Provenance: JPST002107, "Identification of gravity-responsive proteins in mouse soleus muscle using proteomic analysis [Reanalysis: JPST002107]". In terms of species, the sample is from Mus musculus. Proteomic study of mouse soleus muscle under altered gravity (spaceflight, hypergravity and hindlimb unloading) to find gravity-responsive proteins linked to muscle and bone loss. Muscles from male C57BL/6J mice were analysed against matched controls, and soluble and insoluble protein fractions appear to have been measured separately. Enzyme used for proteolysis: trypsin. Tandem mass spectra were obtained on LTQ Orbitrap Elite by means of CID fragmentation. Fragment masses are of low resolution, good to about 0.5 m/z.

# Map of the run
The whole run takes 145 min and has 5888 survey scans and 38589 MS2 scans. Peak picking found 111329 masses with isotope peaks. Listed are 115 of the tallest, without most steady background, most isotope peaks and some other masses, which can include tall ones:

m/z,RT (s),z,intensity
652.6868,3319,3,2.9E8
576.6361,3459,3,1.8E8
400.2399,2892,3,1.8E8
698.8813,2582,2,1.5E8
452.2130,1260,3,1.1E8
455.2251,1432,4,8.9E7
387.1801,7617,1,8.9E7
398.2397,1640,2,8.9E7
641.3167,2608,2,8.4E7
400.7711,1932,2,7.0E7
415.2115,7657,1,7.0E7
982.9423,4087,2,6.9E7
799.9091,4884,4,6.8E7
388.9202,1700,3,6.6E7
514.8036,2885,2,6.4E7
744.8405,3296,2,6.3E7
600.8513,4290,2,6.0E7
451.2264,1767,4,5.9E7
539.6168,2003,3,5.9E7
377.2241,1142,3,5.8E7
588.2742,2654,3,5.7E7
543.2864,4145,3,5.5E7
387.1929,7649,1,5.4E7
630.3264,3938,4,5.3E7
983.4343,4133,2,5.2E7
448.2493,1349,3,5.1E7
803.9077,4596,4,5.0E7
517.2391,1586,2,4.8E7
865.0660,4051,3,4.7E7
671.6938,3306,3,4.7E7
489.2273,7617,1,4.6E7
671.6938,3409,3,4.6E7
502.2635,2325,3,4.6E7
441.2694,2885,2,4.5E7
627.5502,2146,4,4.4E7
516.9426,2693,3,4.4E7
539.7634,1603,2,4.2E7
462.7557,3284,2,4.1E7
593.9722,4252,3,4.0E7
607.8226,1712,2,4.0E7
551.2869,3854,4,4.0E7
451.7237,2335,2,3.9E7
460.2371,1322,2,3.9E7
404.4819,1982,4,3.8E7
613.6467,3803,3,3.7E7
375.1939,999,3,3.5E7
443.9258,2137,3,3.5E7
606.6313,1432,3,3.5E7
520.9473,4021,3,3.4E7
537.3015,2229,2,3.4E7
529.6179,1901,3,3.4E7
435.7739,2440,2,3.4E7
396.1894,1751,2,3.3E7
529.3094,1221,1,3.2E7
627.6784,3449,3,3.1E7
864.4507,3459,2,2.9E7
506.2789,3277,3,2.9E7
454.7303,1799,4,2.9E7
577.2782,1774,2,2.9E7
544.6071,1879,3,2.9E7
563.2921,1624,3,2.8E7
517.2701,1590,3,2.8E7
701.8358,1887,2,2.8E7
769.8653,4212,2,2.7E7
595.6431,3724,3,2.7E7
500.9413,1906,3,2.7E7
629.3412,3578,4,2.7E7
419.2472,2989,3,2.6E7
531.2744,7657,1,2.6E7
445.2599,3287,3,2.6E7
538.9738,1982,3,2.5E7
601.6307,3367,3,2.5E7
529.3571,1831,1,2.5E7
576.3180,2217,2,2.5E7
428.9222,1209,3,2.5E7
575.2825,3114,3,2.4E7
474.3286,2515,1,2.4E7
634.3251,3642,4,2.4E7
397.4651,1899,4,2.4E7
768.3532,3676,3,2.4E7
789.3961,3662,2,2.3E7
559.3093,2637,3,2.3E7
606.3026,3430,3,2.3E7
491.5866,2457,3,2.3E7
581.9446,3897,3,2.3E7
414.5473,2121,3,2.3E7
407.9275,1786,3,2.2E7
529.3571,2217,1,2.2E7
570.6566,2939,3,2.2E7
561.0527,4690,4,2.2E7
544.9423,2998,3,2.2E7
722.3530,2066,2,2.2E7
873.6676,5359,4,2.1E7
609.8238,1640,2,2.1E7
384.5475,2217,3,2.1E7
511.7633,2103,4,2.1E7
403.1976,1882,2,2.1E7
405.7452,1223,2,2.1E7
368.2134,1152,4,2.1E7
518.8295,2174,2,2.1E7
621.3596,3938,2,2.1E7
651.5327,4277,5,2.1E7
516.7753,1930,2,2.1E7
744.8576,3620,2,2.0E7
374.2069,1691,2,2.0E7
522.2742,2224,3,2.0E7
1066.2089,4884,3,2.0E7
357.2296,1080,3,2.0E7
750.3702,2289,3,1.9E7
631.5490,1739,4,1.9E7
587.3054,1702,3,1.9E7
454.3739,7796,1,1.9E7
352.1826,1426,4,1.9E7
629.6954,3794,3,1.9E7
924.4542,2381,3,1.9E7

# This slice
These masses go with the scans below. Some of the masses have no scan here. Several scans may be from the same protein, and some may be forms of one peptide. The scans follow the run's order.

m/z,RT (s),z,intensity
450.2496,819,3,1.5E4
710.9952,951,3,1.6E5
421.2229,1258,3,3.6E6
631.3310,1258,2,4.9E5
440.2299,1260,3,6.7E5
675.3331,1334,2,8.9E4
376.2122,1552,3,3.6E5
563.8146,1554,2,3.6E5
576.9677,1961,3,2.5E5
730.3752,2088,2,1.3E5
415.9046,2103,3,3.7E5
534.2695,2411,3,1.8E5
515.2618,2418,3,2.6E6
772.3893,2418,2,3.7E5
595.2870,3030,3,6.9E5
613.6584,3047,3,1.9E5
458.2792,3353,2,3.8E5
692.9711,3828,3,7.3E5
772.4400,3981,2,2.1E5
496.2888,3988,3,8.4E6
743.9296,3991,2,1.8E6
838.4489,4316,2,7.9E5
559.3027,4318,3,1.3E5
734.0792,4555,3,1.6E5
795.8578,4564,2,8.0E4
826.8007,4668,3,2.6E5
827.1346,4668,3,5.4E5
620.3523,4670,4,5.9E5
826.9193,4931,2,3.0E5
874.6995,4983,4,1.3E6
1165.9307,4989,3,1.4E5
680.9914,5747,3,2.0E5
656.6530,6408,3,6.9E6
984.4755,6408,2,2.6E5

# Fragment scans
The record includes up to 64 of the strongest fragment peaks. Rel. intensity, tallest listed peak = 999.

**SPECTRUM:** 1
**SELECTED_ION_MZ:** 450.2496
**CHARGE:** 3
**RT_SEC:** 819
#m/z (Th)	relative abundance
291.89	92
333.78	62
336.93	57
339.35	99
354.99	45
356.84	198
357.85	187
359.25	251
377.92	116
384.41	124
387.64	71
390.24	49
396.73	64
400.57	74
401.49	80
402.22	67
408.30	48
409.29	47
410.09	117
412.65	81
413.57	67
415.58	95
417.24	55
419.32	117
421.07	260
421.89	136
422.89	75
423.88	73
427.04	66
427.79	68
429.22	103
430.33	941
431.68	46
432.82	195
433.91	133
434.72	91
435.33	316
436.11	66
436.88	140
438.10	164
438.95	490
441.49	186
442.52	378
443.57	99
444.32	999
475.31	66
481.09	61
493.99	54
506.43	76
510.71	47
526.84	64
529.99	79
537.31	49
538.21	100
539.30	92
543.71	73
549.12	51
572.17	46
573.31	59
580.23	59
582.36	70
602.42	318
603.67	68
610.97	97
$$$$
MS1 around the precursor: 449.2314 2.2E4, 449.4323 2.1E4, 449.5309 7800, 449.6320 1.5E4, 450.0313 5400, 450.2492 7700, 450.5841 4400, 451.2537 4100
Explained peaks: nothing assigned
Putative peptide: not identified

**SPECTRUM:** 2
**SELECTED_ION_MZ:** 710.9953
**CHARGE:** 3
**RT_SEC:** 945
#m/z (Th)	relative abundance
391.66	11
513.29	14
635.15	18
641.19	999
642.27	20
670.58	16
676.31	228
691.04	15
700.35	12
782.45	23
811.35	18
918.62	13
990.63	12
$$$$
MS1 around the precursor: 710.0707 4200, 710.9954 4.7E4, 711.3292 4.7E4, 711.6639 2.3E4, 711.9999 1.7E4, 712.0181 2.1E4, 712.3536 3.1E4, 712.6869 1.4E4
Explained peaks: nothing assigned
Putative peptide: unassigned

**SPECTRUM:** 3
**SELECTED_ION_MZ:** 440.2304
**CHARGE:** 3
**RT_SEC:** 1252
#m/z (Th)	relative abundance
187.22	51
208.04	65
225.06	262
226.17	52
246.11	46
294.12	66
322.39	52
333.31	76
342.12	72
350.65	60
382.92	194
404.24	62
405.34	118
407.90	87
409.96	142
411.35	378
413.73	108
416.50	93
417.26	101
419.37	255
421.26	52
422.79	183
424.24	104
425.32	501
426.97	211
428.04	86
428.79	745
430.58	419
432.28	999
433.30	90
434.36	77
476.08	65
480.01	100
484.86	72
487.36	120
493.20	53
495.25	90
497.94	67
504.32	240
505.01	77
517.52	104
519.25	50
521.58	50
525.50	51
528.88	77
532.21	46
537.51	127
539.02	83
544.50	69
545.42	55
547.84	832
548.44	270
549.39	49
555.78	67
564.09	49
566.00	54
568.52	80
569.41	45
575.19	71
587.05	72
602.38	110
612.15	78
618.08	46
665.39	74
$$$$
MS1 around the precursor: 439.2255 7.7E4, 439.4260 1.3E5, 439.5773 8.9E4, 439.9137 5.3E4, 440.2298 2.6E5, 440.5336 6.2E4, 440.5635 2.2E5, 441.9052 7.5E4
Explained peaks:
| m/z | ion |
|---|---|
| 547.84 | y(9)++ |
| 411.35 | y(10)+++ |
| 225.06 | b(2) |
| 504.32 | y(8)++ |
| 537.51 | b(9)++ |
| 487.36 | y(4) |
| 602.38 | y(5) |
| 407.90 | b(7)-H2O++ |
| 246.11 | y(2) |
Putative peptide: SHSGK(cam)YDLQVK (likely, 70%)

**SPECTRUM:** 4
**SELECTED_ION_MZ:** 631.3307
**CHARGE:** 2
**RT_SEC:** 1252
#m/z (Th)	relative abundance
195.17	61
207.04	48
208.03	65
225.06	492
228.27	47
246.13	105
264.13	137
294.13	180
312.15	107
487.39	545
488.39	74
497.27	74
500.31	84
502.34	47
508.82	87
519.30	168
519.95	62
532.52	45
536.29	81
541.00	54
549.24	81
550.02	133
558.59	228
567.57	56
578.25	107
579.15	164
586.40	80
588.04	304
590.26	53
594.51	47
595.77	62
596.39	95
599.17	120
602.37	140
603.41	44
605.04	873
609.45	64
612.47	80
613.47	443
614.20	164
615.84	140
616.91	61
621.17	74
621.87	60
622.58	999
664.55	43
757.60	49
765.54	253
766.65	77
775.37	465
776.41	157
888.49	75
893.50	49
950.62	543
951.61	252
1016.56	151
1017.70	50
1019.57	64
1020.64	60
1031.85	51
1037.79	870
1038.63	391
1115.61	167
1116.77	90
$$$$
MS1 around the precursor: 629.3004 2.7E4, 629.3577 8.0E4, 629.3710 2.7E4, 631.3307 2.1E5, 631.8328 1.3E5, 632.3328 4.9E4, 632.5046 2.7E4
Explained peaks:
| m/z | ion |
|---|---|
| 622.58 | p-H2O++ |
| 1037.79 | y(9) |
| 487.39 | y(4) |
| 950.62 | y(8) |
| 225.06 | b(2) |
| 775.37 | b(7) |
| 1038.63 | y(9) isotope |
| 588.04 | y(10)++ |
| 765.54 | y(6) |
| 951.61 | y(8) isotope |
| 558.59 | b(10)++ |
| 294.13 | b(3)-H2O |
| 519.30 | y(9)++ |
| 1115.61 | b(10) |
| 776.41 | b(7) isotope |
| 1016.56 | b(9) |
| 602.37 | y(5) |
| 312.15 | b(3) |
| 246.13 | y(2) |
| 1116.77 | b(10) isotope |
| 508.82 | b(9)++ |
| 766.65 | y(6) isotope |
| 888.49 | b(8) |
| 488.39 | y(4) isotope |
| 497.27 | b(5) |
| 1019.57 | y(9)-H2O |
| 1017.70 | b(9) isotope |
| 893.50 | y(7) |
| 207.04 | b(2)-H2O |
| 228.27 | y(2)-H2O |
| 603.41 | y(5) isotope |
Putative peptide: SHSGKYDLQVK (confident, 99%)

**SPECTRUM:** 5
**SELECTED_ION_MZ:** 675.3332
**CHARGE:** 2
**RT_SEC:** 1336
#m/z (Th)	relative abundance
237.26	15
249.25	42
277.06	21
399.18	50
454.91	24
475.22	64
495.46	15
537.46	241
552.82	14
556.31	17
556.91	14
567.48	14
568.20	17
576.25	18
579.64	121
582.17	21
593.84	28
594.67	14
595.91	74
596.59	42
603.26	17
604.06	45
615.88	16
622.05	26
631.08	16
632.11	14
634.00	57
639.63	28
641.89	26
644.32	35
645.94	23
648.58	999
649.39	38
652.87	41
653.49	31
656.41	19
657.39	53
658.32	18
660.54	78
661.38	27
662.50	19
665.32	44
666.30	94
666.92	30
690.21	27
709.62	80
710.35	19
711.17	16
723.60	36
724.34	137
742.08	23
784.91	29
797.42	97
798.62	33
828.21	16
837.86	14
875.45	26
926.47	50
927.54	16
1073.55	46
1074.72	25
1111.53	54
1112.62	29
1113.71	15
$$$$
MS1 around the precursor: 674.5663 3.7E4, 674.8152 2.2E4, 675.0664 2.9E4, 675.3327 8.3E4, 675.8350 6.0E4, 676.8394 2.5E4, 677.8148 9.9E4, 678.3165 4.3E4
Explained peaks:
| m/z | ion |
|---|---|
| 537.46 | y(8)++ |
| 579.64 | b(9)-H2O++ or b(9)-NH3++ |
| 797.42 | y(6) |
| 666.30 | p-H2O++ |
| 475.22 | y(4) |
| 926.47 | y(7) |
| 1073.55 | y(8) |
| 249.25 | a(2) |
| 798.62 | y(6) isotope |
| 593.84 | y(9)++ |
| 690.21 | b(5) |
| 875.45 | b(6) |
| 1074.72 | y(8) isotope |
| 277.06 | b(2) |
| 927.54 | y(7) isotope |
Putative peptide: YIFEHK(cam)GNER (likely, 65%); or YIFEH(cam)KGNER (unlikely, 5%)

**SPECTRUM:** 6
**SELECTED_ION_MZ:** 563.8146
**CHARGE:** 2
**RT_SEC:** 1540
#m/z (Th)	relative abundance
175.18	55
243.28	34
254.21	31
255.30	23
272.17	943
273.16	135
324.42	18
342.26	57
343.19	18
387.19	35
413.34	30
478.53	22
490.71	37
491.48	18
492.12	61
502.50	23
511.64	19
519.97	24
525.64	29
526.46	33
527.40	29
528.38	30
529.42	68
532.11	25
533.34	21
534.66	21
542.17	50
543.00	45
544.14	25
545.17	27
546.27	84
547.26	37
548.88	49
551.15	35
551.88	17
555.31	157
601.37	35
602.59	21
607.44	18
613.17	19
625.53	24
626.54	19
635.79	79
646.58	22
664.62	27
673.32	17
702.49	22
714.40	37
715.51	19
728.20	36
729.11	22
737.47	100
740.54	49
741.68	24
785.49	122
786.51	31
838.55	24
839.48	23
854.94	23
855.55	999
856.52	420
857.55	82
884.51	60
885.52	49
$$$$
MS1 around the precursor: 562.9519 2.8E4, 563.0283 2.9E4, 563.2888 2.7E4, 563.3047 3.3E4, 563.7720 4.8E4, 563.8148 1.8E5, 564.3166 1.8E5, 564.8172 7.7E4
Explained peaks:
| m/z | ion |
|---|---|
| 855.55 | b(8) |
| 272.17 | y(2) |
| 856.52 | b(8) isotope |
| 785.49 | y(7) |
| 884.51 | y(8) |
| 342.26 | b(3) |
| 175.18 | y(1) |
| 740.54 | b(7) |
| 714.40 | y(6) |
| 387.19 | y(3) |
| 601.37 | y(5) |
| 243.28 | b(2) |
| 526.46 | b(5) |
| 786.51 | y(7) isotope |
| 254.21 | y(2)-H2O |
| 413.34 | b(4) |
| 625.53 | b(6) |
| 838.55 | b(8)-NH3 |
| 741.68 | b(7) isotope |
| 715.51 | y(6) isotope |
| 607.44 | b(6)-H2O |
Putative peptide: NKVAIVDDPR (confident, 99%)

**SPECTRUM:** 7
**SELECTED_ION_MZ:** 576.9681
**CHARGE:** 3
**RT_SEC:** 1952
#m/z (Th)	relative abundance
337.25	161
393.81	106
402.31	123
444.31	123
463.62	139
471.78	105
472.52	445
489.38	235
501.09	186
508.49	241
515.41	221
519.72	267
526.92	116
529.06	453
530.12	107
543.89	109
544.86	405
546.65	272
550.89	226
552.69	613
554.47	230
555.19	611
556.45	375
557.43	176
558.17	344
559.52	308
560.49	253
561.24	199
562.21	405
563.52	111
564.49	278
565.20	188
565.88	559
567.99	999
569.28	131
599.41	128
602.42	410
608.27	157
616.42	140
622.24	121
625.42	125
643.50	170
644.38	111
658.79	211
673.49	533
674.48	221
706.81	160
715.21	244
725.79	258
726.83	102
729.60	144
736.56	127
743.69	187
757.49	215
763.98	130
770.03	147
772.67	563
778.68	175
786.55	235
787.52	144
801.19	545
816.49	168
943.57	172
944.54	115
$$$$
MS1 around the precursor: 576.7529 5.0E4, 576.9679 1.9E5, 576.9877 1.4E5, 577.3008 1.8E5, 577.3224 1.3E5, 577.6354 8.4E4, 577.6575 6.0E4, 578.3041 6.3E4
Explained peaks:
| m/z | ion |
|---|---|
| 801.19 | y(13)++ |
| 529.06 | y(8)++ |
| 715.21 | y(11)++ |
| 515.41 | y(4) |
| 757.49 | y(6) |
| 743.69 | y(12)++ |
| 643.50 | y(5) |
| 625.42 | y(5)-H2O |
| 402.31 | y(3) |
| 543.89 | b(9)++ |
| 471.78 | y(7)++ |
Putative peptide: KDGEEIDK(cam)NQINIR (possible, 40%); or K(cam)DGEEIDKNQINIR (unlikely, 15%); or KDGE(cam)EIDKNQINIR (unlikely, 5%)

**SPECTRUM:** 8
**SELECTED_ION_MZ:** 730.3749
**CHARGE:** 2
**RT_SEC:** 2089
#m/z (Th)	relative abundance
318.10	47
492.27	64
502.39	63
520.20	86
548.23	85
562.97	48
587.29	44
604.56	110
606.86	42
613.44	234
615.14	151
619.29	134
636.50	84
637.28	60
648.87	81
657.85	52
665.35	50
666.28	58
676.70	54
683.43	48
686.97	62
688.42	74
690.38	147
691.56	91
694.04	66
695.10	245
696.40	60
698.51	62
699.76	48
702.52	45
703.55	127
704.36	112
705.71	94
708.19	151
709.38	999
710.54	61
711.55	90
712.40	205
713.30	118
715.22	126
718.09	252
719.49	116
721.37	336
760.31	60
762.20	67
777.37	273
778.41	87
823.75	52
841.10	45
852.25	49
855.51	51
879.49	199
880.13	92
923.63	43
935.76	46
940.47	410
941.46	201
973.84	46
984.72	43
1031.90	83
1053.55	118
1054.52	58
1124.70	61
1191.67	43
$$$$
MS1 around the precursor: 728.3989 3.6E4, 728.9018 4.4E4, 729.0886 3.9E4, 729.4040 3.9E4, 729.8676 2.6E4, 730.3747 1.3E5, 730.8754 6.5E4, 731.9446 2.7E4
Explained peaks:
| m/z | ion |
|---|---|
| 940.47 | y(8) |
| 721.37 | p-H2O++ |
| 777.37 | y(7) |
| 613.44 | y(11)++ |
| 941.46 | y(8) isotope |
| 690.38 | y(6) |
| 619.29 | y(5) |
| 1053.55 | y(9) |
| 778.41 | y(7) isotope |
| 520.20 | b(5) |
| 548.23 | y(4) |
| 648.87 | y(12)++ |
| 492.27 | a(5) |
| 502.39 | b(5)-H2O |
| 1124.70 | y(10) |
| 760.31 | y(7)-NH3 |
| 1054.52 | y(9) isotope |
| 665.35 | b(6)-H2O |
| 683.43 | b(6) |
| 562.97 | y(10)++ |
| 318.10 | b(3)-H2O |
Putative peptide: YATALYSAASK(cam)EK (possible, 55%); or YATALYSAASKE(cam)K (unlikely, 15%)

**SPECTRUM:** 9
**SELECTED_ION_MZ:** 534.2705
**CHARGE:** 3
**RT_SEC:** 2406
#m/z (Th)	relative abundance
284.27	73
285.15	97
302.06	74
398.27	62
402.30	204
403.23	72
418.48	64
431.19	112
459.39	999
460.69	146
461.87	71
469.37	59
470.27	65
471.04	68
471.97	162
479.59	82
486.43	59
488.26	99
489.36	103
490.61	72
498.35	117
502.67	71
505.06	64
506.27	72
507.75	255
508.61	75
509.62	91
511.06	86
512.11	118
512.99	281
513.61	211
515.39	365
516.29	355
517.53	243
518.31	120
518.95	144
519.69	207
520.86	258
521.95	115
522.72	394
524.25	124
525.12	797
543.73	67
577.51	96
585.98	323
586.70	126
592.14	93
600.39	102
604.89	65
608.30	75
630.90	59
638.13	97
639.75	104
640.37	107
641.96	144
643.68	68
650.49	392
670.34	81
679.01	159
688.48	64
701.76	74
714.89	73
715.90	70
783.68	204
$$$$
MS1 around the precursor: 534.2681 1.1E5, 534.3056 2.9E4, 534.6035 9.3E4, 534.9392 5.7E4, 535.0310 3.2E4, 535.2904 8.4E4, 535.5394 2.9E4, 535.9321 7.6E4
Explained peaks:
| m/z | ion |
|---|---|
| 650.49 | y(10)++ |
| 515.39 | y(4) |
| 585.98 | y(9)++ |
| 402.30 | y(3) |
| 471.97 | y(7)++ |
| 498.35 | y(4)-NH3 |
| 431.19 | b(4) |
| 600.39 | b(10)++ |
| 302.06 | b(3) |
| 714.89 | y(11)++ |
| 403.23 | y(3) isotope |
| 543.73 | b(9)++ |
Putative peptide: DGEEIDK(cam)NQINIR (possible, 55%); or DGEE(cam)IDKNQINIR (unlikely, 10%)

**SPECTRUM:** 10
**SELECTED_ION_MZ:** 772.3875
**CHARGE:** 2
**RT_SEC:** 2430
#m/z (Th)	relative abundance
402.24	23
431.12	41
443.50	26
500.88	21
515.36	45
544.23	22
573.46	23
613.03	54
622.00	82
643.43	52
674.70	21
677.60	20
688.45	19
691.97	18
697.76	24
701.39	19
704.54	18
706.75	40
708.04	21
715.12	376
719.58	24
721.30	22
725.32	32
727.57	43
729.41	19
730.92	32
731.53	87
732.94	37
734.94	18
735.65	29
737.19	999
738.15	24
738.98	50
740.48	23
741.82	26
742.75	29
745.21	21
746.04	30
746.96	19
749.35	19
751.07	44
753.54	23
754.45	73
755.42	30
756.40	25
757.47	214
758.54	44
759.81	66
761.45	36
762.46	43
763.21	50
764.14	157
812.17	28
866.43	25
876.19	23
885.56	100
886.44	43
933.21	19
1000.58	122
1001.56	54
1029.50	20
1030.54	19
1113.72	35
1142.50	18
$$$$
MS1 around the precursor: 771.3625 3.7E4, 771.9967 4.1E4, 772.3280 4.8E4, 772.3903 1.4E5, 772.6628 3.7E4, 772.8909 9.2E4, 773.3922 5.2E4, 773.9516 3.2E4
Explained peaks:
| m/z | ion |
|---|---|
| 715.12 | y(12)++ |
| 757.47 | y(6) |
| 764.14 | p-NH3++ |
| 1000.58 | y(8) |
| 885.56 | y(7) |
| 622.00 | y(10)++ |
| 643.43 | y(5) |
| 515.36 | y(4) |
| 758.54 | y(6) isotope |
| 886.44 | y(7) isotope |
| 431.12 | b(4) |
| 1113.72 | y(9) |
| 402.24 | y(3) |
| 740.48 | y(6)-NH3 |
| 544.23 | b(5) |
| 1029.50 | b(9) |
Putative peptide: DGEEIDKNQINIR (confident, 99%)

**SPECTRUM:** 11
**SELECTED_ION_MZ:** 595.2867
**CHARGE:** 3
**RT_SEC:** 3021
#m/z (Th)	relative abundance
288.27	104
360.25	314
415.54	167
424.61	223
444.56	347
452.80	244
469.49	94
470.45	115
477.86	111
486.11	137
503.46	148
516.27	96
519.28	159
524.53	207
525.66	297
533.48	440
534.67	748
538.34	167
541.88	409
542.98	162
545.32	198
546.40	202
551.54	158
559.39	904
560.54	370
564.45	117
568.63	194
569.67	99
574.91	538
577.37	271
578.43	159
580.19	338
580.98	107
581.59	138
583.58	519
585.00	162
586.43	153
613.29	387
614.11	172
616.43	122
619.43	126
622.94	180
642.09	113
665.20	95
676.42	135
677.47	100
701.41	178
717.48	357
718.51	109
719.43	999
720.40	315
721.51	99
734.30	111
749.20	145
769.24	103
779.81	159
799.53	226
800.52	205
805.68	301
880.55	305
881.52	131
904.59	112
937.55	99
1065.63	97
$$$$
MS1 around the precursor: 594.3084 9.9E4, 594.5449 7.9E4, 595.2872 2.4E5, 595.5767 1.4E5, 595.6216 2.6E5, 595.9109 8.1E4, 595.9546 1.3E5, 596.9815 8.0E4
Explained peaks:
| m/z | ion |
|---|---|
| 719.43 | y(6) |
| 559.39 | y(5) |
| 534.67 | y(9)++ |
| 533.48 | b(9)++ or y(13)+++ |
| 613.29 | b(10)++ |
| 560.54 | y(5) isotope |
| 717.48 | b(6) |
| 720.40 | y(6) isotope |
| 360.25 | y(6)++ |
| 880.55 | b(7) |
| 805.68 | b(14)++ |
| 452.80 | y(8)++ |
| 799.53 | y(13)++ |
| 424.61 | y(7)++ |
| 701.41 | y(6)-H2O |
| 585.00 | y(10)++ |
| 503.46 | b(4) |
| 749.20 | b(13)++ |
| 881.52 | b(7) isotope |
| 616.43 | b(5) |
| 904.59 | y(8) |
| 734.30 | y(12)++ |
| 718.51 | b(6) isotope |
| 288.27 | y(2) |
| 937.55 | b(8) |
| 1065.63 | b(9) |
| 469.49 | b(8)++ |
Putative peptide: GEMK(cam)ITYGQC(cam)GDVLR (likely, 70%); or (cam)-GEMKITYGQC(cam)GDVLR (unlikely, 10%); or GEM(cam)KITYGQC(cam)GDVLR (unlikely, 5%)

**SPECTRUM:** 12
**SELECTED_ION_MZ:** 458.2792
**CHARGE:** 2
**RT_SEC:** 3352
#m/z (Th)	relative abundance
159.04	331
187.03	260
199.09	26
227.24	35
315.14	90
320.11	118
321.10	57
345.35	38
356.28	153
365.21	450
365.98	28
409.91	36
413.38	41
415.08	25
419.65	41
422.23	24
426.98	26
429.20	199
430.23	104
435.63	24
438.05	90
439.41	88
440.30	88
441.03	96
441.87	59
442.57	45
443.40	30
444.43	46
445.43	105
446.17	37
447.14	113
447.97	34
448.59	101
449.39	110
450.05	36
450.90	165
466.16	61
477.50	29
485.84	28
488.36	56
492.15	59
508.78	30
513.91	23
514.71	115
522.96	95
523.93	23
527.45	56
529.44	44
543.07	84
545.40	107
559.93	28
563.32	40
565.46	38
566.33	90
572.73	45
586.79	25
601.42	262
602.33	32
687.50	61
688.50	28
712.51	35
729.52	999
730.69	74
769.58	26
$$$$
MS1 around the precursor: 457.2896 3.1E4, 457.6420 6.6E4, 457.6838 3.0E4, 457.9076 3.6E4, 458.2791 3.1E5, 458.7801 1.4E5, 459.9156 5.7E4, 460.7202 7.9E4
Explained peaks:
| m/z | ion |
|---|---|
| 729.52 | y(6) |
| 365.21 | y(6)++ |
| 159.04 | a(2) |
| 601.42 | y(5) |
| 187.03 | b(2) |
| 356.28 | y(3)-NH3 or y(6)-H2O++ |
| 449.39 | p-H2O++ |
| 315.14 | b(3) |
| 543.07 | b(5) |
| 730.69 | y(6) isotope |
| 488.36 | y(4) |
| 602.33 | y(5) isotope |
Putative peptide: SVQIDLLK (confident, 98%)

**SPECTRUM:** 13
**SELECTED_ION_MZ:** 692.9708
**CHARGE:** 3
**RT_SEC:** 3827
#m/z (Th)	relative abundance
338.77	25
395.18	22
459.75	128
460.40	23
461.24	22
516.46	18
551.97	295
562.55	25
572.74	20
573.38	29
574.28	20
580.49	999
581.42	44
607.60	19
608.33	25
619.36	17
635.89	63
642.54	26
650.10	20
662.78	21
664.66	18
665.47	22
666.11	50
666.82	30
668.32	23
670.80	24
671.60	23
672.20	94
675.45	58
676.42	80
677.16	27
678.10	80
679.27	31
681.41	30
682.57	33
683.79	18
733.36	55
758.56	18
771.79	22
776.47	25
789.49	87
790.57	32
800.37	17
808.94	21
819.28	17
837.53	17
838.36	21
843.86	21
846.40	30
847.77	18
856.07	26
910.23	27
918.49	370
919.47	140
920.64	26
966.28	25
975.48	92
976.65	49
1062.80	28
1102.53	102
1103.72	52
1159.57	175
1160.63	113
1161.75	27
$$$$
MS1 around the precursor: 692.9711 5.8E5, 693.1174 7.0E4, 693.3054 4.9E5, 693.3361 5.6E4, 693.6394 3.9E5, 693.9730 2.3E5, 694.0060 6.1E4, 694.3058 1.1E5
Explained peaks: nothing assigned
Putative peptide: no peptide assigned

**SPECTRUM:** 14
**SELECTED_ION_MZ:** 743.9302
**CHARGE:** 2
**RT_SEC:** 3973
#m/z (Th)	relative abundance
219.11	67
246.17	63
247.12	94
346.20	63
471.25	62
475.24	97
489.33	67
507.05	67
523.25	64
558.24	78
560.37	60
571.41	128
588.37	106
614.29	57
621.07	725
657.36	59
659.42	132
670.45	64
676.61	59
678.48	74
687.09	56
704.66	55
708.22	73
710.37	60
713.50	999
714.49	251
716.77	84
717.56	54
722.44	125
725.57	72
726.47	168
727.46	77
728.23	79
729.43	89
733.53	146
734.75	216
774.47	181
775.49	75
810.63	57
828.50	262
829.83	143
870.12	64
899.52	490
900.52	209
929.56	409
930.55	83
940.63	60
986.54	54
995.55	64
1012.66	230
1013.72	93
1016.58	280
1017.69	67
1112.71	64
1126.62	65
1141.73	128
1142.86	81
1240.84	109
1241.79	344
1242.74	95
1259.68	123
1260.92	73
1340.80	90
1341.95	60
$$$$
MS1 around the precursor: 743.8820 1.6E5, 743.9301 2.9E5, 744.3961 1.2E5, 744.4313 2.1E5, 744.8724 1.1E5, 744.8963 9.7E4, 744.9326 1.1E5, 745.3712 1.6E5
Explained peaks:
| m/z | ion |
|---|---|
| 713.50 | y(6) |
| 621.07 | y(11)++ |
| 899.52 | y(8) |
| 1241.79 | b(11) |
| 828.50 | y(7) |
| 714.49 | y(6) isotope |
| 1012.66 | y(9) |
| 734.75 | p-H2O++ |
| 900.52 | y(8) isotope |
| 774.47 | b(7) |
| 659.42 | b(6) |
| 1141.73 | y(10) |
| 571.41 | y(10)++ |
| 1240.84 | y(11) |
| 588.37 | b(5) |
| 475.24 | b(4) |
| 1242.74 | b(11) isotope |
| 247.12 | b(2) |
| 1013.72 | y(9) isotope |
| 1340.80 | b(12) |
| 1142.86 | y(10) isotope |
| 775.49 | b(7) isotope |
| 507.05 | y(9)++ |
| 219.11 | a(2) |
| 995.55 | y(9)-NH3 |
| 670.45 | y(12)++ |
| 1112.71 | b(10) |
| 246.17 | y(2) |
| 346.20 | b(3) |
| 471.25 | y(4)-NH3 |
| 560.37 | a(5) |
| 1341.95 | b(12) isotope |
| 810.63 | y(7)-H2O |
Putative peptide: FVVELADPKLEVK (confident, 99%)

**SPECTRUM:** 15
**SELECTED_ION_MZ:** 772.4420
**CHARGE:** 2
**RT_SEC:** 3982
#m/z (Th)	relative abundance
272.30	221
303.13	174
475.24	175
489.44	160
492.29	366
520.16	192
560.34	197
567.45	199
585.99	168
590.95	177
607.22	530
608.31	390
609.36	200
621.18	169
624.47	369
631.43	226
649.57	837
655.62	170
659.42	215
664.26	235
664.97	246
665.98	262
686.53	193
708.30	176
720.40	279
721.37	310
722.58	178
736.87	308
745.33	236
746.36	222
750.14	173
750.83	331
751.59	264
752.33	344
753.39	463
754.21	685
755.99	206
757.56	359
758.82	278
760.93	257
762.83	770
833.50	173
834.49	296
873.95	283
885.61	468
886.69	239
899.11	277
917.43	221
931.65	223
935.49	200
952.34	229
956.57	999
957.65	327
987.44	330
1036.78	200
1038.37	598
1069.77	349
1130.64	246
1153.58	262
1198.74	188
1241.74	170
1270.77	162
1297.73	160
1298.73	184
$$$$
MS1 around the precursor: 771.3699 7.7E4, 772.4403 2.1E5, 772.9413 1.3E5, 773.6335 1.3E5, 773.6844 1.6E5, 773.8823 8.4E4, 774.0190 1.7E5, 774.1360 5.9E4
Explained peaks: nothing assigned
Putative peptide: unidentified

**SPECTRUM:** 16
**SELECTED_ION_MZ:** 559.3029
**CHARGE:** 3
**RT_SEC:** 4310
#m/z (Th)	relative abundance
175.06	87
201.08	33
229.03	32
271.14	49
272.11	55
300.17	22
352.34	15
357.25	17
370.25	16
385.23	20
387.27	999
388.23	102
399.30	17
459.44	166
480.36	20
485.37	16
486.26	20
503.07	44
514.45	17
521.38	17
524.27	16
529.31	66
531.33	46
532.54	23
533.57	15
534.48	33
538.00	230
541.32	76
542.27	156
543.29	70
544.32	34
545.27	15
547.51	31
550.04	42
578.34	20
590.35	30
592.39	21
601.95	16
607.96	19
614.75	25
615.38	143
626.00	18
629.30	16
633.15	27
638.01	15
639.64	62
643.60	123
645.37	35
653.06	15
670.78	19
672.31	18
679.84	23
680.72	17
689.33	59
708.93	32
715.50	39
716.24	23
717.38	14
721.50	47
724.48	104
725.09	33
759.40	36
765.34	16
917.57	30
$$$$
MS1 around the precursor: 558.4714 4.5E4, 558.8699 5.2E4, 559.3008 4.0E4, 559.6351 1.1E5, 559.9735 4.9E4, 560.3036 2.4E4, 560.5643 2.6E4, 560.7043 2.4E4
Explained peaks:
| m/z | ion |
|---|---|
| 538.00 | y(10)++ |
| 459.44 | y(8)++ |
| 724.48 | y(14)++ |
| 541.32 | y(5)-NH3 |
| 272.11 | a(3) |
| 721.50 | y(6) |
| 503.07 | y(9)++ |
| 759.40 | b(8) |
| 201.08 | a(2) |
| 708.93 | b(14)++ |
| 229.03 | b(2) |
| 917.57 | y(8) |
| 300.17 | b(3) |
Putative peptide: DLAVDSASPVYQAVIK (confident, 99%)

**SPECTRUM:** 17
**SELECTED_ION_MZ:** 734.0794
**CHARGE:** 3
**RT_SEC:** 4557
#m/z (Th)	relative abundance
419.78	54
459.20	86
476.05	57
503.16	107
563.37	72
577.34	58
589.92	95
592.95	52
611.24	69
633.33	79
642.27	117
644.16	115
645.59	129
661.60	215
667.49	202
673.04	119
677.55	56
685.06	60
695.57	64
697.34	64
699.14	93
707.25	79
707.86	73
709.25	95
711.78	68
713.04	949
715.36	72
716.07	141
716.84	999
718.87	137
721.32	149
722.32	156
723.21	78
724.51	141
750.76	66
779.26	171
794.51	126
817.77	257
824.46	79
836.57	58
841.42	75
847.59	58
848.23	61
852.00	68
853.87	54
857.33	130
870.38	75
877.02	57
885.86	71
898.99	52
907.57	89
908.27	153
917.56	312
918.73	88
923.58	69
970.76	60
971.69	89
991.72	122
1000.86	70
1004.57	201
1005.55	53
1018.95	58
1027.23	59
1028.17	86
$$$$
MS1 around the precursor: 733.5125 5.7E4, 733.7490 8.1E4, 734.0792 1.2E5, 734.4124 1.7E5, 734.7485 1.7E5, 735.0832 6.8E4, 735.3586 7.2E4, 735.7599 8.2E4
Relative to scan 16, the neutral mass is about 524.33 Da heavier. Recurring here: that scan's y(6), y(8) and y(14)++. Moved by the same mass: scan 16's b(3) to 824.46 (b(8) here).
Explained peaks:
| m/z | ion |
|---|---|
| 917.56 | y(8) |
| 667.49 | y(19)+++ |
| 1004.57 | y(9) |
| 721.32 | y(6) |
| 724.51 | y(14)++ |
| 991.72 | y(19)-H2O++ |
| 642.27 | b(13)++ |
| 589.92 | b(12)-H2O++ |
| 918.73 | y(8) isotope |
| 824.46 | b(8) |
| 563.37 | b(11)++ |
| 923.58 | b(9) |
| 1005.55 | y(9) isotope |
Putative peptide: SLPVKDLAVDSASPVYQAVIK (confident, 99%)

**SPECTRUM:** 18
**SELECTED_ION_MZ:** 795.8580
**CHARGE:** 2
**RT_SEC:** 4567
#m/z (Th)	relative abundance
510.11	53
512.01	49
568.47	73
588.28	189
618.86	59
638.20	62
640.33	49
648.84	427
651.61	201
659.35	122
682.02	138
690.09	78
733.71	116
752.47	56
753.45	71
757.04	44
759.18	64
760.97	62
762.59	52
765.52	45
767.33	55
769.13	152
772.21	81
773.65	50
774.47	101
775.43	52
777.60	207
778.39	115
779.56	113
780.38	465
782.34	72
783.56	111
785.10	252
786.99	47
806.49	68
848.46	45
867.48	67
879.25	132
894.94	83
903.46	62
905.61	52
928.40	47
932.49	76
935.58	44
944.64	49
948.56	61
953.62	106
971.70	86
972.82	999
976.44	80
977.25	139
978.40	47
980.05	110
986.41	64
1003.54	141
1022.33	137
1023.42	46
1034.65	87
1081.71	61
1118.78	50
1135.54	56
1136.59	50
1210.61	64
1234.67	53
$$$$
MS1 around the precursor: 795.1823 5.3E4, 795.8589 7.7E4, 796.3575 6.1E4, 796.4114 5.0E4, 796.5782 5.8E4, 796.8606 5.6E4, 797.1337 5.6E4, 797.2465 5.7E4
Explained peaks:
| m/z | ion |
|---|---|
| 785.10 | b(5) |
| 588.28 | y(5) |
| 1003.54 | b(7) |
| 659.35 | y(6) |
| 953.62 | y(8) |
| 932.49 | b(6) |
| 806.49 | y(7) |
| 986.41 | b(7)-NH3 |
| 1210.61 | y(10) |
| 638.20 | b(4) |
| 767.33 | b(5)-H2O |
| 510.11 | b(3) |
Putative peptide: (cam)-C(cam)YEQFFAPIC(cam)AK (possible, 40%)

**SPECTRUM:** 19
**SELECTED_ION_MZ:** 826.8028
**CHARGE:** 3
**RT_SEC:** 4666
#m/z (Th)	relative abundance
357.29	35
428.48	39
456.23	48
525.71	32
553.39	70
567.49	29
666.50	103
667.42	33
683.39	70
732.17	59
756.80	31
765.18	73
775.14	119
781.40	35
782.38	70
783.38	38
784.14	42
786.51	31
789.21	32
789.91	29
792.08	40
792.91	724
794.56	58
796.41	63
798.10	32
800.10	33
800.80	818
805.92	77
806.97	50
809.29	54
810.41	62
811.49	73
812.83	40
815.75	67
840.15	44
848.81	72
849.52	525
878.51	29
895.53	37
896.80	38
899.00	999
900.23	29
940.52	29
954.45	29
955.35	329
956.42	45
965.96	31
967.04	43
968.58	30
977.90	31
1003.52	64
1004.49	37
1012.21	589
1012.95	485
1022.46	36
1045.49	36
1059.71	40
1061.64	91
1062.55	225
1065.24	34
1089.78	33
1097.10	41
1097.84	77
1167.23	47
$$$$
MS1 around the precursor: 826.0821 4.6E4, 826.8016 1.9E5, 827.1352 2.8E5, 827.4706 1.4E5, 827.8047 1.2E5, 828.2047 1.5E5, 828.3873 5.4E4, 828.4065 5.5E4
Explained peaks:
| m/z | ion |
|---|---|
| 899.00 | y(15)++ |
| 792.91 | y(13)++ |
| 1012.21 | y(17)++ |
| 955.35 | y(16)++ |
| 775.14 | y(20)+++ or b(15)++ |
| 666.50 | b(7)-NH3 |
| 1061.64 | y(18)++ |
| 782.38 | b(8) |
| 683.39 | b(7) |
| 456.23 | b(5) |
| 1097.10 | y(19)++ |
| 783.38 | b(8) isotope |
| 895.53 | b(9) |
| 357.29 | b(4) |
| 667.42 | b(7)-NH3 isotope |
| 878.51 | b(9)-NH3 |
Putative peptide: VGEAVNLVIPFQGKPRPELTWK (probable, 90%)

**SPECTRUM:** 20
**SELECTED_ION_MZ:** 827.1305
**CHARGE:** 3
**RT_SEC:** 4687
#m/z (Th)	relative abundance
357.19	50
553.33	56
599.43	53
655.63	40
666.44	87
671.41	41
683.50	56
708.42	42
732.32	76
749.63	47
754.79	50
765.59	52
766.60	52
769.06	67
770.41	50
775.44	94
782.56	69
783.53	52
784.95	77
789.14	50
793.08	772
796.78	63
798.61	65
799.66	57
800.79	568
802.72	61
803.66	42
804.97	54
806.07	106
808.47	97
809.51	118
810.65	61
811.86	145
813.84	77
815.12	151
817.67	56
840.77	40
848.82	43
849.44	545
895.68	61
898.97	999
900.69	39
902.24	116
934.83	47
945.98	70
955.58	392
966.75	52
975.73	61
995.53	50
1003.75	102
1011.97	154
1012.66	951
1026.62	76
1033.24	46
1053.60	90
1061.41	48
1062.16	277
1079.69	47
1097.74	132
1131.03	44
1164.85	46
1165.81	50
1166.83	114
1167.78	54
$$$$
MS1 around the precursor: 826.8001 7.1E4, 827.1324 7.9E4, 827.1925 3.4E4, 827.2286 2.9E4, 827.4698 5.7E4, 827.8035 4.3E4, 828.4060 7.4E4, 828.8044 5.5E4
Compared with scan 19, this peptide measures about 0.98 Da heavier. Recurring here: that scan's b(4), b(7), b(8), b(9), y(13)++, y(15)++, y(16)++ and y(17)++.
Explained peaks:
| m/z | ion |
|---|---|
| 898.97 | y(15)++ |
| 1012.66 | y(17)++ |
| 793.08 | y(13)++ |
| 849.44 | y(14)++ |
| 955.58 | y(16)++ |
| 1062.16 | y(18)++ |
| 1097.74 | y(19)++ |
| 1003.75 | y(17)-H2O++ |
| 775.44 | y(20)+++ |
| 666.44 | b(7)-NH3 |
| 1026.62 | y(8) |
| 782.56 | b(8) |
| 895.68 | b(9) |
| 683.50 | b(7) |
| 357.19 | b(4) |
Putative peptide: VGEAVNLVIPFQ(deam)GKPRPELTWK (probable, 90%)

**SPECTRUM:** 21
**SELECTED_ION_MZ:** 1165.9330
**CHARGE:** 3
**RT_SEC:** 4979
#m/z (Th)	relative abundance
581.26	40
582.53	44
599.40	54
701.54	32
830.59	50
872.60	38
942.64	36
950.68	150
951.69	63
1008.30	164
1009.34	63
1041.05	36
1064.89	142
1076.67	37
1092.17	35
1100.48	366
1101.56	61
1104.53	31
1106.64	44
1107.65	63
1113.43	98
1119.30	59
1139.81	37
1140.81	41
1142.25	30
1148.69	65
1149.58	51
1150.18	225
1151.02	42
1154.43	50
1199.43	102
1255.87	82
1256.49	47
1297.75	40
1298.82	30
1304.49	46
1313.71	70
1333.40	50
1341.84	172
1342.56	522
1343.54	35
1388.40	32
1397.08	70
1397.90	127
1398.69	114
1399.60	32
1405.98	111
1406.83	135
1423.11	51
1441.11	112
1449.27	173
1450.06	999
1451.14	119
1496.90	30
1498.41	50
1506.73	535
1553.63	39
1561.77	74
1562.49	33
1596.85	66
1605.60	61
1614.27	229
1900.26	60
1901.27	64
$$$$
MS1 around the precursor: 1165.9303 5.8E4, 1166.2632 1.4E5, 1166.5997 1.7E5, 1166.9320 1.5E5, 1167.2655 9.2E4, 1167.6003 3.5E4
Explained peaks:
| m/z | ion |
|---|---|
| 1100.48 | y(20)++ |
| 1449.27 | y(27)++ |
| 1341.84 | y(25)++ |
| 1008.30 | y(18)++ |
| 950.68 | y(17)++ |
| 1064.89 | y(19)++ |
| 1405.98 | y(26)++ |
| 1199.43 | y(22)++ |
| 1255.87 | y(23)++ |
| 1596.85 | b(16) |
| 599.40 | b(6) |
| 830.59 | y(7) |
| 1297.75 | b(13) |
| 581.26 | b(6)-H2O |
| 872.60 | y(15)++ |
| 701.54 | y(6) |
| 1298.82 | b(13) isotope |
Putative peptide: AAQSQLSQGDLVVAIDGVNTDTMTHLEAQNKIK (probable, 90%)

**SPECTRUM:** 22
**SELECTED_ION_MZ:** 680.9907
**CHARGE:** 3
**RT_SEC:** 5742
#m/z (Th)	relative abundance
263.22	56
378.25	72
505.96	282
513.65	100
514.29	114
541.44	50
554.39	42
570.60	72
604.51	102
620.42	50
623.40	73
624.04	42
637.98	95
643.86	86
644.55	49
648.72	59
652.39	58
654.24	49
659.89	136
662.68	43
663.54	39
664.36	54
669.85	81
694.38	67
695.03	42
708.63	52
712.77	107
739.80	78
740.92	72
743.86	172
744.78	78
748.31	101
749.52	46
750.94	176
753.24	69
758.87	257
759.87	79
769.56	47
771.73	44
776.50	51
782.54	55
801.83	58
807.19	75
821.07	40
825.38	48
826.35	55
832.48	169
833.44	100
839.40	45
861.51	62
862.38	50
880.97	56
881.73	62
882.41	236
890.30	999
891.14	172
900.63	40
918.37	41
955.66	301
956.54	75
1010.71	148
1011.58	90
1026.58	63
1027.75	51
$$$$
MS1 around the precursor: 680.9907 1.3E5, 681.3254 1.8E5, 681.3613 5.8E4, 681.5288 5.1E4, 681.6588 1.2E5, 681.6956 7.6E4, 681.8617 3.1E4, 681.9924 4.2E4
Explained peaks:
| m/z | ion |
|---|---|
| 890.30 | y(14)++ |
| 955.66 | y(15)++ |
| 758.87 | y(12)++ |
| 750.94 | b(12)++ |
| 832.48 | y(13)++ |
| 513.65 | y(8)++ |
| 643.86 | y(10)++ |
| 694.38 | y(11)++ |
| 1026.58 | y(8) |
| 782.54 | y(6) |
| 1027.75 | y(8) isotope |
| 541.44 | y(4) |
| 654.24 | b(5) |
Putative peptide: MMDFETFLPM(ox)LQH(cam)ISK (possible, 50%); or MMDFETFLP(ox)MLQH(cam)ISK (unlikely, 15%); or MMDFETFLPM(ox)LQHISK(cam) (unlikely, 5%)

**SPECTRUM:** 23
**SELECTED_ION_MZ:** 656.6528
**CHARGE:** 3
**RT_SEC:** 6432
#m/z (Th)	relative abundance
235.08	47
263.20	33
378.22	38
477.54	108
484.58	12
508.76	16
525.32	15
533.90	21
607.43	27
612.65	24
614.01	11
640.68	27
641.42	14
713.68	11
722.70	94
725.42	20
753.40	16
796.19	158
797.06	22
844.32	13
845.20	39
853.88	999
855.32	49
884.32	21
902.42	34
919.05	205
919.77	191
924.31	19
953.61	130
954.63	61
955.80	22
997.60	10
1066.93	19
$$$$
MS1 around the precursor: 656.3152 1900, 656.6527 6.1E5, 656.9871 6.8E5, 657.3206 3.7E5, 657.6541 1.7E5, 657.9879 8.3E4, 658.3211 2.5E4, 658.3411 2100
Explained peaks:
| m/z | ion |
|---|---|
| 853.88 | y(14)++ |
| 919.05 | y(15)++ |
| 796.19 | y(13)++ |
| 953.61 | y(8) |
| 477.54 | y(8)++ |
| 722.70 | y(12)++ |
| 954.63 | y(8) isotope |
| 235.08 | a(2) |
| 378.22 | b(3) |
| 902.42 | b(7) |
| 263.20 | b(2) |
| 607.43 | y(10)++ |
| 533.90 | y(9)++ |
| 525.32 | b(4) |
Putative peptide: MMDFETFLPMLQHISK (confident, 99%)

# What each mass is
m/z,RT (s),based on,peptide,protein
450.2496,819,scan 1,unknown,-
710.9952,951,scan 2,unknown,-
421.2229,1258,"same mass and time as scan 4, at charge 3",SHSGKYDLQVK,Mybpc1
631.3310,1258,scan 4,SHSGKYDLQVK,Mybpc1
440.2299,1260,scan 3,SHSGK(cam)YDLQVK (uncertain),"Mybpc1, if the peptide is right"
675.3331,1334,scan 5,YIFEHK(cam)GNER (uncertain),"Mybpc1, if the peptide is right"
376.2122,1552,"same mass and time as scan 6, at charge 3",NKVAIVDDPR,Mybpc1
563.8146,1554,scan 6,NKVAIVDDPR,Mybpc1
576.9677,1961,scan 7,KDGEEIDK(cam)NQINIR (only a guess),"Mybpc1, if the peptide is right"
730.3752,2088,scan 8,YATALYSAASK(cam)EK (uncertain),"Atp5po, if the peptide is right"
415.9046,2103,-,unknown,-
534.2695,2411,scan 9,DGEEIDK(cam)NQINIR (uncertain),"Mybpc1, if the peptide is right"
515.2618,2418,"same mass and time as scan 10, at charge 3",DGEEIDKNQINIR,Mybpc1
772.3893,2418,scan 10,DGEEIDKNQINIR,Mybpc1
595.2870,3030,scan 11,GEMK(cam)ITYGQC(cam)GDVLR (site uncertain),Myl3 (or a close relative)
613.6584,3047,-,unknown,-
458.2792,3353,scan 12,SVQIDLLK,Cavin4
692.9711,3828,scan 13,unknown,-
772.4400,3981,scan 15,unknown,-
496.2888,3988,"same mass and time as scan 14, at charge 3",FVVELADPKLEVK,Mybpc1
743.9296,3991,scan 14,FVVELADPKLEVK,Mybpc1
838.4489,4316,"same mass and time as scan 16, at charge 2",DLAVDSASPVYQAVIK,Ldb3
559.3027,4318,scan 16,DLAVDSASPVYQAVIK,Ldb3
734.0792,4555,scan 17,SLPVKDLAVDSASPVYQAVIK,Ldb3
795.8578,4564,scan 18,(cam)-C(cam)YEQFFAPIC(cam)AK (only a guess),"Ldb3, if the peptide is right"
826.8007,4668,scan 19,VGEAVNLVIPFQGKPRPELTWK,Mybpc1
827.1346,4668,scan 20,VGEAVNLVIPFQ(deam)GKPRPELTWK,Mybpc1
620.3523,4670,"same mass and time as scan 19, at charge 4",VGEAVNLVIPFQGKPRPELTWK,Mybpc1
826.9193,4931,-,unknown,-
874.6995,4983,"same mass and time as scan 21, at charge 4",AAQSQLSQGDLVVAIDGVNTDTMTHLEAQNKIK,Ldb3
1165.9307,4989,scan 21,AAQSQLSQGDLVVAIDGVNTDTMTHLEAQNKIK,Ldb3
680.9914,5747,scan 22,MMDFETFLPM(ox)LQH(cam)ISK (uncertain),"Myl3, if the peptide is right"
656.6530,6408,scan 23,MMDFETFLPMLQHISK,Myl3
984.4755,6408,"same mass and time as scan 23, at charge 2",MMDFETFLPMLQHISK,Myl3

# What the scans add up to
- Scans 4, 6, 10, 14, 19 and 20: 5 peptides of Myosin-binding protein C, slow-type (Mybpc1, A0A571BEN1). These scans cover residues 259-271, 822-843, 845-857, 873-883 and 1052-1061 of its 1139 residues. Scans 3, 5, 7 and 9 may belong here too.
- Scans 11 and 23: 2 peptides of Myosin light chain 3 (Myl3, P09542). These scans cover residues 76-90 and 117-132 of its 204 residues. 1 of the peptides could also come from a close relative. Scan 22 may belong here too.
- Scans 16, 17 and 21: 3 peptides of LIM domain-binding protein 3 (Ldb3, Q9JKS4). These scans cover residues 38-70 and 228-248 of its 723 residues. Scan 18 may belong here too.